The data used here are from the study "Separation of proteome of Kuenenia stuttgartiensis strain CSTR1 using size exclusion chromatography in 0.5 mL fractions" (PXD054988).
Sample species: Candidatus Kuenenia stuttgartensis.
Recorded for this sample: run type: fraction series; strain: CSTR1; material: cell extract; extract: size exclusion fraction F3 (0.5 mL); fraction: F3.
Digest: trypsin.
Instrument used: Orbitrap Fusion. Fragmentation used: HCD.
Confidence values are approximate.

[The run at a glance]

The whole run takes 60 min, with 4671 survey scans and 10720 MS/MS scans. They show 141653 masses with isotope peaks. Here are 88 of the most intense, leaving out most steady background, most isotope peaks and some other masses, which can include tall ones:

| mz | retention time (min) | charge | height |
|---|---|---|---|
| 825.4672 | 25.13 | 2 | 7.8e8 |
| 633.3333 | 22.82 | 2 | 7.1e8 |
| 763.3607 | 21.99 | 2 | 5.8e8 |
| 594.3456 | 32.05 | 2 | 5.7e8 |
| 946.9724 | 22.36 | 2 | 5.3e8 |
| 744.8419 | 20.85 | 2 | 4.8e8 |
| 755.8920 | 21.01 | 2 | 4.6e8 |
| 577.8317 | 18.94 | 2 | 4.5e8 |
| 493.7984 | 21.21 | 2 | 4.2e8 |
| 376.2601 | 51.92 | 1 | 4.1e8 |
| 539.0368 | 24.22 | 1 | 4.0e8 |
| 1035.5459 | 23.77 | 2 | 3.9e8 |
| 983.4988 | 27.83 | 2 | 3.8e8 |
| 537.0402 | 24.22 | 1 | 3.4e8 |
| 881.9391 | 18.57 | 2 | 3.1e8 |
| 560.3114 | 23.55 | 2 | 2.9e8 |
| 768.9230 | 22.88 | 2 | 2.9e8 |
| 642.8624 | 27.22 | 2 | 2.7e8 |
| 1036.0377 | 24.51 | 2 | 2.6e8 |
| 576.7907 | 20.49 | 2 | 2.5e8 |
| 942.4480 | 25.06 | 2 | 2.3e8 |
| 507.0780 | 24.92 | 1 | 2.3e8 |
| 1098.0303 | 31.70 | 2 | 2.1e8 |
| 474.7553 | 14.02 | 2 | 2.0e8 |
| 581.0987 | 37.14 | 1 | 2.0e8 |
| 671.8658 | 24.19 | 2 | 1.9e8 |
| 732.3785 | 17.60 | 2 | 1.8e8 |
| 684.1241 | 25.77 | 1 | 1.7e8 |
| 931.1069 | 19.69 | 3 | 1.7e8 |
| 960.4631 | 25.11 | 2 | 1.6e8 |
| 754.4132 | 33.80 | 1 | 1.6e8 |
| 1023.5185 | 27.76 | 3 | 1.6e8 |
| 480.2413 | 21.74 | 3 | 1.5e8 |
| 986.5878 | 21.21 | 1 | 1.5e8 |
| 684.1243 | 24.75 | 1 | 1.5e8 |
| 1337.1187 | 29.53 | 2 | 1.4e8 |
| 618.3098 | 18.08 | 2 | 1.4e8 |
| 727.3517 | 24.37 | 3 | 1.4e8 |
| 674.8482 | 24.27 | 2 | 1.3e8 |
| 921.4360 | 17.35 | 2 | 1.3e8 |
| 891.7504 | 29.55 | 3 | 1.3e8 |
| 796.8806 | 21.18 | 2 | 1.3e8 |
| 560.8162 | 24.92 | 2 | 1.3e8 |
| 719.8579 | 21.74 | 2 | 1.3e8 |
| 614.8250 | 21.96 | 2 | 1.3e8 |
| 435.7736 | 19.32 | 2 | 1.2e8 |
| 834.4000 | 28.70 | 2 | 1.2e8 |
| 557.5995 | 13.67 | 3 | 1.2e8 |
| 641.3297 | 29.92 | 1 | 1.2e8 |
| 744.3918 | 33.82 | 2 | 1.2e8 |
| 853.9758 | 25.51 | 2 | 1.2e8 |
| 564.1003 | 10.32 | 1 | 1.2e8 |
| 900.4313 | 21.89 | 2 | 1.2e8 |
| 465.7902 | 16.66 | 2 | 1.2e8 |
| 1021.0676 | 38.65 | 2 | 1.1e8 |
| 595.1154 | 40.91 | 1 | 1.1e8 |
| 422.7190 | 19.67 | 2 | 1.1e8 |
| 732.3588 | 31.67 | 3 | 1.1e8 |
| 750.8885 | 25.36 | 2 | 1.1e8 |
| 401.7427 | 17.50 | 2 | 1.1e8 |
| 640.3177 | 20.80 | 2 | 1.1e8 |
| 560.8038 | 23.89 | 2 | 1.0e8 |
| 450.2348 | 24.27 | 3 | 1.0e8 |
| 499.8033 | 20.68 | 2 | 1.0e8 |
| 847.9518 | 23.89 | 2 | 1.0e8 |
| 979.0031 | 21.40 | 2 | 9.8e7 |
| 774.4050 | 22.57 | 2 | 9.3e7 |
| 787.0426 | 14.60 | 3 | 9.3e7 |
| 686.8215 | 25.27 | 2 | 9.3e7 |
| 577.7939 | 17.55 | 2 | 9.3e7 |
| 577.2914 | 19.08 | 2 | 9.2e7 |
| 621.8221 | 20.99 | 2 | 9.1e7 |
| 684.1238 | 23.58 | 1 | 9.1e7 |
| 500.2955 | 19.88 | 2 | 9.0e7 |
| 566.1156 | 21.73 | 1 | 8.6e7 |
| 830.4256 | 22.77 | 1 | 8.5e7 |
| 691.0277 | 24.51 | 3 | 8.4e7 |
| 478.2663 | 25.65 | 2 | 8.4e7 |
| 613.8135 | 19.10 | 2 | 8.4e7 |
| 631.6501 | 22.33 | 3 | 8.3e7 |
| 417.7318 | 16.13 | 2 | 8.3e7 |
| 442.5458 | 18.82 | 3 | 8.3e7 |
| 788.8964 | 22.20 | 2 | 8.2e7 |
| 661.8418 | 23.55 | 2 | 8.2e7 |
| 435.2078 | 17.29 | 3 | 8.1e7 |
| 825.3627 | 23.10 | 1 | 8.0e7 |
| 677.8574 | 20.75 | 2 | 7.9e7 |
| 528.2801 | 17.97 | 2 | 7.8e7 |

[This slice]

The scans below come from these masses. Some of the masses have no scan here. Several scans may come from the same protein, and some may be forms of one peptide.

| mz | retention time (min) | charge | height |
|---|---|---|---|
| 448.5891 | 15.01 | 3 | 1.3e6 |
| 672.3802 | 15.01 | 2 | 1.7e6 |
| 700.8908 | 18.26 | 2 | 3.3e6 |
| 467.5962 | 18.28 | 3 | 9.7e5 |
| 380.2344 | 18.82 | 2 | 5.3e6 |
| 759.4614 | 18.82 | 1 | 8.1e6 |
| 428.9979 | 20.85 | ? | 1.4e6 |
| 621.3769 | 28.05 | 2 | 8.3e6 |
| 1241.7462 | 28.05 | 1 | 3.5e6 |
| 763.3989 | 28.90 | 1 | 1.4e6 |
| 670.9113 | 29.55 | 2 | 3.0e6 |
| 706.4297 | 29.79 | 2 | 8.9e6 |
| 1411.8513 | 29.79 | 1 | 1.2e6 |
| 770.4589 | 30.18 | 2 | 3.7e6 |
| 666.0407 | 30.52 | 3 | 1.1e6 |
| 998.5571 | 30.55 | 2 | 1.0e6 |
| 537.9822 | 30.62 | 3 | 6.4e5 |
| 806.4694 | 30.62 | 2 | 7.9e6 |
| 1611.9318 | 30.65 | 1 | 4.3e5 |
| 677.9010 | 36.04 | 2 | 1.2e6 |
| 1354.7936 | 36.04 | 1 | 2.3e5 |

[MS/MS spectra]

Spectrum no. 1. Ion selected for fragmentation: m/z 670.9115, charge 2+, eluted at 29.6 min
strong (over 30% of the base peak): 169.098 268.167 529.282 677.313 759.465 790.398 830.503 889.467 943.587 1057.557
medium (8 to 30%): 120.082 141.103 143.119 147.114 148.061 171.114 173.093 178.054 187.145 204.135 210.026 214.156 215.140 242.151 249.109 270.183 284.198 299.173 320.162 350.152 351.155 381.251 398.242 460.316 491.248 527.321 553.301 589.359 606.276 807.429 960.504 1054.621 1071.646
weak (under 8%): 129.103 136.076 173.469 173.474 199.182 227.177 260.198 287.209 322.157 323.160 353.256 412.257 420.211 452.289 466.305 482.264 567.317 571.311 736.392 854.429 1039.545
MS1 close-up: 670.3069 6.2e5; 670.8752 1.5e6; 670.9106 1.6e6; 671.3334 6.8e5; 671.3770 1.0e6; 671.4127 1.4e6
Assignment: VGIQIAGLETVIK
Assignment confidence: 99%
Annotated peaks: y8 at 830.50 | y9 at 943.59 | y7 at 759.47 | y10 at 1071.65 | int(IAG) at 242.15 | b4 at 398.24 | y10-18^2+ at 527.32 | int(GIQ) at 299.17 | y10-17 at 1054.62 | b3 at 270.18 | y4 at 460.32 | y1 at 147.11 | y5 at 589.36 | y2 at 260.20 | a2 at 129.10 | int(GIQI) at 412.26

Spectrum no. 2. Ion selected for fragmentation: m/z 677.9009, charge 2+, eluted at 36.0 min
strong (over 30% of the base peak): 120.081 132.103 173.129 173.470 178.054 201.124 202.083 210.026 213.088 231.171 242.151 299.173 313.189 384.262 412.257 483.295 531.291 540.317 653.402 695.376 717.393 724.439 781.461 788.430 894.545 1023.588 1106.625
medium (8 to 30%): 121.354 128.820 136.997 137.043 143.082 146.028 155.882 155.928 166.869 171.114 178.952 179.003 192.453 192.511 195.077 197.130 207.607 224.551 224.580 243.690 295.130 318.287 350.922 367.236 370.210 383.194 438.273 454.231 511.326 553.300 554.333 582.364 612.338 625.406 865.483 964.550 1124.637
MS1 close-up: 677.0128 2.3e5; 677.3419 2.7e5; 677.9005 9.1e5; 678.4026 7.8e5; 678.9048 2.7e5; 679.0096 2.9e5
Assignment: AAVGIQIAGLETVI
Assignment confidence: 99%
Annotated peaks: b7 at 653.40 | b4 at 299.17 | b9 at 781.46 | b6 at 540.32 | b10 at 894.55 | b5 at 412.26 | a5 at 384.26 | y2 at 231.17 | b3 at 242.15 | b12-18 at 1106.63 | b8 at 724.44 | y1 at 132.10 | b11 at 1023.59 | int(QIA) at 313.19 | b2 at 143.08 | a7 at 625.41 | int(QIAG) at 370.21 | b12 at 1124.64

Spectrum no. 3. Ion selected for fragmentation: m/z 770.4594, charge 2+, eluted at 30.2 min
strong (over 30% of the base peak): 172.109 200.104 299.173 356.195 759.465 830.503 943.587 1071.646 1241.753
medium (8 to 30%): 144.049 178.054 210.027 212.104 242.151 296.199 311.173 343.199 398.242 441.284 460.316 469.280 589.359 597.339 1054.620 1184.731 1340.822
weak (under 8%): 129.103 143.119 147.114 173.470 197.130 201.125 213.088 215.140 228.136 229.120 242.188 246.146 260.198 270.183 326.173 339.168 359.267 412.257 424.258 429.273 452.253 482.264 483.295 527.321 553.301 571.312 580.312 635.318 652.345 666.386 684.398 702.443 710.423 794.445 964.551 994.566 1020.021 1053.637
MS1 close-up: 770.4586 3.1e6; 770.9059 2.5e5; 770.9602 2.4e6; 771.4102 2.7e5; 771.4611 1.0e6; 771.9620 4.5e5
Relative to scan 1, the neutral mass is about 199.10 Da heavier. Recurring here: that scan's y1, y2, y4, y5, y7, y8, y9 and y10. Moved by the same mass: that scan's b3 to 469.28 (b5 here), b4 to 597.34 (b6 here).
Assignment: [Carbamidomethyl]-AAVGIQIAGLETVIK
Assignment confidence: 60%
Annotated peaks: b2 at 200.10 | y12 at 1241.75 | a2 at 172.11 | b4 at 356.20 | y8 at 830.50 | y10 at 1071.65 | y9 at 943.59 | y7 at 759.47 | b3 at 299.17 | y13 at 1340.82 | y10-17 at 1054.62 | b5 at 469.28 | y11 at 1184.73 | y4 at 460.32 | b6 at 597.34 | y5 at 589.36 | a5 at 441.28 | int(IQ) at 242.15 | int(VGIQ) at 398.24 | b7 at 710.42 | y2 at 260.20 | y10-18 at 1053.64 | int(TV) at 201.13 | int(AVG) at 228.14 | y1-18 at 129.10 | y6 at 702.44 | int(GIQI) at 412.26 | y1 at 147.11 | y3 at 359.27 | y10-18^2+ at 527.32 | int(VGI) at 270.18 | b6-17 at 580.31 | y2-18 at 242.19

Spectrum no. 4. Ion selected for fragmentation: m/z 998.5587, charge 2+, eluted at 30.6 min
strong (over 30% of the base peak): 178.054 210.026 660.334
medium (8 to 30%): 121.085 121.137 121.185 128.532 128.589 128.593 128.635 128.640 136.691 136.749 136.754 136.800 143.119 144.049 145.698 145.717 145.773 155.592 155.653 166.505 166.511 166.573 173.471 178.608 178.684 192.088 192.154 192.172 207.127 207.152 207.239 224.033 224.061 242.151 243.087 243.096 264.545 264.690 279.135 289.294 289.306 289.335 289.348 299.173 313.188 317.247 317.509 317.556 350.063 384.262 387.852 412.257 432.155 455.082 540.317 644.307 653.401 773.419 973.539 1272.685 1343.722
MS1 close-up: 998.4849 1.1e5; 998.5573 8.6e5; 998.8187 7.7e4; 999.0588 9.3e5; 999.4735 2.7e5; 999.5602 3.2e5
Compared with scan 2, this peptide measures about 641.32 Da heavier. Shared peaks include scan 2's b3, b4, b5, b6 and b7. Shifted by that mass: scan 2's y1 to 773.42 (y6 here).
Assignment: AAVGIQIAGLETVIKEQQQ
Assignment confidence: 99%
Annotated peaks: y5 at 660.33 | b4 at 299.17 | y11 at 1272.69 | y12 at 1343.72 | b5 at 412.26 | y6 at 773.42 | b6 at 540.32 | b3 at 242.15 | int(QIA) at 313.19 | a5 at 384.26 | y8 at 973.54 | b7 at 653.40

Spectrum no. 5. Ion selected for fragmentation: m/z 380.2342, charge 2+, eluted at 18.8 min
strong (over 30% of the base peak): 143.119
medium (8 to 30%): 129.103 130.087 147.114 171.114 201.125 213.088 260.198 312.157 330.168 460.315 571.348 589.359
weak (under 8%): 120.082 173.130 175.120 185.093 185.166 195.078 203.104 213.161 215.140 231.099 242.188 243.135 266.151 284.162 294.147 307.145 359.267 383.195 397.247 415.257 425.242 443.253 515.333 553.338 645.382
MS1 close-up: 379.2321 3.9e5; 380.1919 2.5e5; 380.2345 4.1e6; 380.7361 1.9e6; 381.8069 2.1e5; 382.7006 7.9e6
Compared with scan 1, the neutral mass is about 581.35 Da lighter. Shared peaks include that scan's y1, y2, y4 and y5.
Assignment: GLETVIK
Assignment confidence: 99%
Annotated peaks: a2 at 143.12 | y2 at 260.20 | y5 at 589.36 | int(ETV-18) at 312.16 | y1 at 147.11 | int(ET-18) at 213.09 | int(ETV) at 330.17 | b2 at 171.11 | y5-18 at 571.35 | y1-18 at 129.10 | y4 at 460.32 | int(TV) at 201.13 | y1-17 at 130.09 | int(ET) at 231.10 | y3 at 359.27 | int(TV-28) at 173.13 | int(VI-28) at 185.17 | y2-18 at 242.19 | int(LE-28) at 215.14 | int(LE) at 243.14 | int(LETV) at 443.25 | int(ET-28) at 203.10 | b4-18 at 383.20 | int(VI) at 213.16

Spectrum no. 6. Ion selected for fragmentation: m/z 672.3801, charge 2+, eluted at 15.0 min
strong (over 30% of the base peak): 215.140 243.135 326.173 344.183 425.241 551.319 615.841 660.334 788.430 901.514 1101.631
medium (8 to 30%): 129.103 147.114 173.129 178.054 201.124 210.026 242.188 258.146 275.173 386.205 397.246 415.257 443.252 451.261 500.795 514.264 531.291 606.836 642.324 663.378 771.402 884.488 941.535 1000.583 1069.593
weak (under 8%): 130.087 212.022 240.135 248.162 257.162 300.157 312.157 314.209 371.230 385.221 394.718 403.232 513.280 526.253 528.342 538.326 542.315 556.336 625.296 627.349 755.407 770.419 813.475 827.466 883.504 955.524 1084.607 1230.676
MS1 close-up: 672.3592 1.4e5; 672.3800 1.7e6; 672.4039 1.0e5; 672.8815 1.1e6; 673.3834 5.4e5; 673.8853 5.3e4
Assignment: LETVIKEQQQK
Assignment confidence: 99%
Annotated peaks: y7 at 901.51 | y6 at 788.43 | y9^2+ at 551.32 | b2 at 243.14 | y9 at 1101.63 | y5 at 660.33 | a2 at 215.14 | b3 at 344.18 | b3-18 at 326.17 | b4-18 at 425.24 | y10^2+ at 615.84 | b4 at 443.25 | y8 at 1000.58 | parent-18^2+ at 663.38 | y1-18 at 129.10 | y7^2+ at 451.26 | int(TV-28) at 173.13 | y1 at 147.11 | y4 at 531.29 | y8^2+ at 500.80 | y4-17 at 514.26 | a4 at 415.26 | y10-18^2+ at 606.84 | y2 at 275.17 | y3-17 at 386.21 | y2-17 at 258.15 | int(TV) at 201.12 | y5-18 at 642.32 | y7-17 at 884.49 | y6-17 at 771.40 | int(IK) at 242.19 | b9 at 1069.59 | b8 at 941.54 | y2-18 at 257.16 | b7 at 813.48 | y9-18^2+ at 542.32 | y9-17 at 1084.61 | y3-18 at 385.22 | b5-18 at 538.33 | y1-17 at 130.09 | int(TVI) at 314.21 | b5 at 556.34 | y3 at 403.23 | y10 at 1230.68 | y6^2+ at 394.72 | y4-18 at 513.28 | a5 at 528.34 | y7-18 at 883.50 | int(IKE) at 371.23 | y6-18 at 770.42

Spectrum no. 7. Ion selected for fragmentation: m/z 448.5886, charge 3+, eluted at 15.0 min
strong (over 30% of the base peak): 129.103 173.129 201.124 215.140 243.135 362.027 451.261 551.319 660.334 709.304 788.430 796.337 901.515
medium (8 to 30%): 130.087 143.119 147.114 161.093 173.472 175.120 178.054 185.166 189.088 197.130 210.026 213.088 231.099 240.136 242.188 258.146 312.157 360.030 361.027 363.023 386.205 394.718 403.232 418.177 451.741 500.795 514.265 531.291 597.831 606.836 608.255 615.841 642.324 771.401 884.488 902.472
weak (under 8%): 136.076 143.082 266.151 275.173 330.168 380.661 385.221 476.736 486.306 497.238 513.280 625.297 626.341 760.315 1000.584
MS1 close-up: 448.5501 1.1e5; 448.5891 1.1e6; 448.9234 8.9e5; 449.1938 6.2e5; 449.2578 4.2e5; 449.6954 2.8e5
The same neutral mass as scan 6, in a different charge state and at about the same time. Shared peaks include that scan's y6, y6^2+, y7, y7^2+, y8, y8^2+, y9^2+ and y10^2+.
Assignment: LETVIKEQQQK
Assignment confidence: 99%
Annotated peaks: a2 at 215.14 | y1-18 at 129.10 | int(TV-28) at 173.13 | y6 at 788.43 | y7 at 901.52 | y5 at 660.33 | int(TV) at 201.12 | b2 at 243.14 | y7^2+ at 451.26 | y9^2+ at 551.32 | y6^2+ at 394.72 | y3-17 at 386.21 | y1 at 147.11 | y4-17 at 514.27 | int(IK) at 242.19 | y2-17 at 258.15 | int(ETV-18) at 312.16 | int(ET-18) at 213.09 | y5-18 at 642.32 | y10-18^2+ at 606.84 | y10^2+ at 615.84 | y4 at 531.29 | y1-17 at 130.09 | y6-17 at 771.40 | y7-17 at 884.49 | y8^2+ at 500.80 | int(ET) at 231.10 | y3 at 403.23 | y4^2+ at 266.15 | y2 at 275.17 | y3-18 at 385.22 | int(ETV) at 330.17 | y4-18 at 513.28 | y8 at 1000.58

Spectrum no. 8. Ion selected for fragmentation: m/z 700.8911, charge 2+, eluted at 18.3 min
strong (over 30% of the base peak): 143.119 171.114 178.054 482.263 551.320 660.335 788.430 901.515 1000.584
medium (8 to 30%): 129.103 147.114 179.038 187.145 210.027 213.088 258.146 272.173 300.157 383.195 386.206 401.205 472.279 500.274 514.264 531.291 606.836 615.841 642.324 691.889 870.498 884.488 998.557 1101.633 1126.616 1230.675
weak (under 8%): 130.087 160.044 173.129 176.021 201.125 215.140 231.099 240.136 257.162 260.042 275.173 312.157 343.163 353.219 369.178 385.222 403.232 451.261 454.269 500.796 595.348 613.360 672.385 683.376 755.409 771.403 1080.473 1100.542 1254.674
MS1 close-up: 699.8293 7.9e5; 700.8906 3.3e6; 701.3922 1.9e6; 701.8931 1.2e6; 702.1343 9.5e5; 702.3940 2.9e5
Against scan 6, this peptide measures about 57.02 Da heavier. Recurring here: scan 6's y7, y7^2+, y8, y8^2+, y9, y9^2+, y10 and y10^2+. Shifted by that mass: scan 6's b2 to 300.16 (b3 here), b3 to 401.21 (b4 here), b4 to 500.27 (b5 here), b5 to 613.36 (b6 here), b7 to 870.50 (b8 here).
Assignment: GLETVIKEQQQK
Assignment confidence: 99%
Annotated peaks: y7 at 901.52 | y6 at 788.43 | b5-18 at 482.26 | y5 at 660.34 | a2 at 143.12 | b2 at 171.11 | y8 at 1000.58 | y9^2+ at 551.32 | y9 at 1101.63 | y10^2+ at 615.84 | b4-18 at 383.20 | b4 at 401.21 | parent-18^2+ at 691.89 | b5 at 500.27 | b3 at 300.16 | y1-18 at 129.10 | y10 at 1230.68 | y1 at 147.11 | y4 at 531.29 | y10-18^2+ at 606.84 | y2-17 at 258.15 | y7-17 at 884.49 | b8 at 870.50 | y4-17 at 514.26 | y5-18 at 642.32 | b10 at 1126.62 | y3-17 at 386.21 | a5 at 472.28 | b9 at 998.56 | int(ET-18) at 213.09 | y8^2+ at 500.80 | b6-18 at 595.35 | y2 at 275.17 | y7^2+ at 451.26 | y6-17 at 771.40 | y3 at 403.23 | b6 at 613.36 | y3-18 at 385.22 | int(ET) at 231.10 | y2-18 at 257.16 | b11 at 1254.67 | int(TV) at 201.13 | int(TV-28) at 173.13 | y11^2+ at 672.39 | y1-17 at 130.09

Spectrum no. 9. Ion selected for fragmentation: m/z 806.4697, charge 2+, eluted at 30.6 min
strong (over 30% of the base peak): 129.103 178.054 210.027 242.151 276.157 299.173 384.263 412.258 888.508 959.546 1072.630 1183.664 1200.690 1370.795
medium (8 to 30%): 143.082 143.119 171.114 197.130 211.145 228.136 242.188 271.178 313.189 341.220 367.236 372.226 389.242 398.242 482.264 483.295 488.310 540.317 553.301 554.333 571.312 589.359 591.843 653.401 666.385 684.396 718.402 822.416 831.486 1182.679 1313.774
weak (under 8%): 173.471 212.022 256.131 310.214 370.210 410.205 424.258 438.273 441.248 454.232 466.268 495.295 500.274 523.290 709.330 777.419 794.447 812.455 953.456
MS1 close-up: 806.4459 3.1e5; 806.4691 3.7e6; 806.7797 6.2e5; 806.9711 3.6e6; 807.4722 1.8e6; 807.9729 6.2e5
Compared with scan 2, this peptide measures about 257.14 Da heavier. Shared peaks include that scan's b2, b3, b4, b5, b6 and b7. Shifted by that mass: scan 2's y1 to 389.24 (y3 here), y2 to 488.31 (y4 here).
Assignment: AAVGIQIAGLETVIKE
Assignment confidence: 99%
Annotated peaks: y9 at 959.55 | b4 at 299.17 | y11 at 1200.69 | y10 at 1072.63 | y8 at 888.51 | y2 at 276.16 | y13 at 1370.80 | a5 at 384.26 | b5 at 412.26 | y11-17 at 1183.66 | b3 at 242.15 | int(QIA) at 313.19 | y3 at 389.24 | b6 at 540.32 | y5 at 589.36 | b7 at 653.40 | y6 at 718.40 | int(IK) at 242.19 | a4 at 271.18 | int(VGIQ) at 398.24 | b2 at 143.08 | int(AVGI) at 341.22 | y11-18^2+ at 591.84 | int(AV-28) at 143.12 | y12 at 1313.77 | y11-18 at 1182.68 | int(AV) at 171.11 | y7 at 831.49 | y4 at 488.31 | int(AVG) at 228.14 | int(QIAG) at 370.21 | b6-17 at 523.29

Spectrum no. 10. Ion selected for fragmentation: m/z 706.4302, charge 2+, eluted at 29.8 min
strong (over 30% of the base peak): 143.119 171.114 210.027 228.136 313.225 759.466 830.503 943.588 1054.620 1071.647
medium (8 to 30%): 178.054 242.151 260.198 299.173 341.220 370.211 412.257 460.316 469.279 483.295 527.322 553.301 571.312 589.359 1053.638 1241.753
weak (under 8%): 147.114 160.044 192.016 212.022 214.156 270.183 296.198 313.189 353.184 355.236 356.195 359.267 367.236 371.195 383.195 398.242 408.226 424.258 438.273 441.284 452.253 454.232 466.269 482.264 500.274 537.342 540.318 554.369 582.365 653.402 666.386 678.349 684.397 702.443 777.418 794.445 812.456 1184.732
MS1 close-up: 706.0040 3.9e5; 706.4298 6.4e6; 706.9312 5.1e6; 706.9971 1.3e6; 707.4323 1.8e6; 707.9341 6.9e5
Relative to scan 1, this peptide measures about 71.04 Da heavier. Shared peaks include scan 1's y1, y2, y4, y5, y7, y8, y9 and y10. Moved by the same mass: that scan's b3 to 341.22 (b4 here), b4 to 469.28 (b5 here).
Assignment: AVGIQIAGLETVIK
Assignment confidence: 99%
Annotated peaks: y8 at 830.50 | y9 at 943.59 | y10 at 1071.65 | y7 at 759.47 | a2 at 143.12 | b3 at 228.14 | a4 at 313.23 | y10-17 at 1054.62 | b2 at 171.11 | int(GIQ) at 299.17 | y12 at 1241.75 | y10-18^2+ at 527.32 | b4 at 341.22 | y4 at 460.32 | int(IQ) at 242.15 | y5 at 589.36 | b5 at 469.28 | y2 at 260.20 | int(QIAG) at 370.21 | int(GIQI) at 412.26 | y10-18 at 1053.64 | y6 at 702.44 | y1 at 147.11 | b5-17 at 452.25 | int(IQ-28) at 214.16 | b6 at 582.37 | y3 at 359.27 | a5 at 441.28 | int(VGIQ) at 398.24 | a6 at 554.37 | int(QIA) at 313.19 | y11 at 1184.73 | b7 at 653.40 | int(IQI) at 355.24 | int(AGLE) at 371.20 | int(VGI) at 270.18

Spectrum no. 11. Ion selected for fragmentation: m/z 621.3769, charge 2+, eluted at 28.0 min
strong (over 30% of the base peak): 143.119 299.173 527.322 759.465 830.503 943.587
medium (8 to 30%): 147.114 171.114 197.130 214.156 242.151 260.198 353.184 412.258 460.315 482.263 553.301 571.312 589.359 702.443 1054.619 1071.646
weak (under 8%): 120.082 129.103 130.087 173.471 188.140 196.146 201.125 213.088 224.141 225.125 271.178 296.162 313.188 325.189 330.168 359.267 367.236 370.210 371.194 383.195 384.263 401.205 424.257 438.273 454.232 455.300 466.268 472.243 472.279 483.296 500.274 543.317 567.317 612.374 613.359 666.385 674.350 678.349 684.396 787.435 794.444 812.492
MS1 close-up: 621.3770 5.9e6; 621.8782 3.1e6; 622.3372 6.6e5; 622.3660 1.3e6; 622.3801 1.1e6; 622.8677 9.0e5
Compared with scan 1, this peptide measures about 99.07 Da lighter. Shared peaks include scan 1's y1, y2, y4, y5, y7, y8, y9 and y10. Moved by the same mass: that scan's b3 to 171.11 (b2 here), b4 to 299.17 (b3 here).
Assignment: GIQIAGLETVIK
Assignment confidence: 99%
Annotated peaks: y8 at 830.50 | b3 at 299.17 | y7 at 759.47 | y9 at 943.59 | a2 at 143.12 | y10-18^2+ at 527.32 | b2 at 171.11 | y5 at 589.36 | y4 at 460.32 | int(IQ-28) at 214.16 | int(IQ) at 242.15 | y2 at 260.20 | b4 at 412.26 | y6 at 702.44 | y1 at 147.11 | y10 at 1071.65 | y10-17 at 1054.62 | int(QIAG) at 370.21 | y3 at 359.27 | b5 at 483.30 | y1-18 at 129.10 | a5 at 455.30 | int(GLET) at 401.21 | a3 at 271.18 | int(AGLE) at 371.19 | y1-17 at 130.09 | a4 at 384.26 | parent-18^2+ at 612.37 | b5-17 at 466.27 | int(TV) at 201.13 | y8-18 at 812.49 | int(QIA) at 313.19 | int(ETV) at 330.17

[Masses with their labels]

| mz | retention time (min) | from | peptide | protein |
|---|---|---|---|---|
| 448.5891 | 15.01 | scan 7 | LETVIKEQQQK | Exonuclease SbcC (Q1PZM2) |
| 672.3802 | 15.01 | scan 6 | LETVIKEQQQK | Exonuclease SbcC (Q1PZM2) |
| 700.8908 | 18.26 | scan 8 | GLETVIKEQQQK | Exonuclease SbcC (Q1PZM2) |
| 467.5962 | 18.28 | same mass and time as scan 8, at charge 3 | GLETVIKEQQQK | Exonuclease SbcC (Q1PZM2) |
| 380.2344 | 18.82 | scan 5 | GLETVIK | Exonuclease SbcC (Q1PZM2) |
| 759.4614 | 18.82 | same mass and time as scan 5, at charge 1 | GLETVIK | Exonuclease SbcC (Q1PZM2) |
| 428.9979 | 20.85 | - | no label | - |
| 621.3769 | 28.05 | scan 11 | GIQIAGLETVIK | Exonuclease SbcC (Q1PZM2) |
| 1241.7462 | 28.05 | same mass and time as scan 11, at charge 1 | GIQIAGLETVIK | Exonuclease SbcC (Q1PZM2) |
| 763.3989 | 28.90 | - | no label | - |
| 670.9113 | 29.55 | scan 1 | VGIQIAGLETVIK | Exonuclease SbcC (Q1PZM2) |
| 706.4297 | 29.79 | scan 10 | AVGIQIAGLETVIK | Exonuclease SbcC (Q1PZM2) |
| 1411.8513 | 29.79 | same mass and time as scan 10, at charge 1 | AVGIQIAGLETVIK | Exonuclease SbcC (Q1PZM2) |
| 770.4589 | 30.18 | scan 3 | [Carbamidomethyl]-AAVGIQIAGLETVIK (uncertain) | Exonuclease SbcC (Q1PZM2), if the peptide is right |
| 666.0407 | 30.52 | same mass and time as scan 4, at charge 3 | AAVGIQIAGLETVIKEQQQ | Exonuclease SbcC (Q1PZM2) |
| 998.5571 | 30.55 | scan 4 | AAVGIQIAGLETVIKEQQQ | Exonuclease SbcC (Q1PZM2) |
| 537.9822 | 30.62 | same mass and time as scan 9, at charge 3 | AAVGIQIAGLETVIKE | Exonuclease SbcC (Q1PZM2) |
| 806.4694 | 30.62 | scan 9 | AAVGIQIAGLETVIKE | Exonuclease SbcC (Q1PZM2) |
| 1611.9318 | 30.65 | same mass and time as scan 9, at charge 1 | AAVGIQIAGLETVIKE | Exonuclease SbcC (Q1PZM2) |
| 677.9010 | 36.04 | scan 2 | AAVGIQIAGLETVI | Exonuclease SbcC (Q1PZM2) |
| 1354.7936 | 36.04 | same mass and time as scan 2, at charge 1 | AAVGIQIAGLETVI | Exonuclease SbcC (Q1PZM2) |

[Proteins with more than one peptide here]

- Scans 1, 2, 4, 5, 6, 7, 8, 9, 10 and 11: 9 peptides of Exonuclease SbcC (KsCSTR_07100, Q1PZM2, Kuenenia stuttgartiensis). These scans cover residues 107-126 of its 269 residues. Scan 3 may belong here too.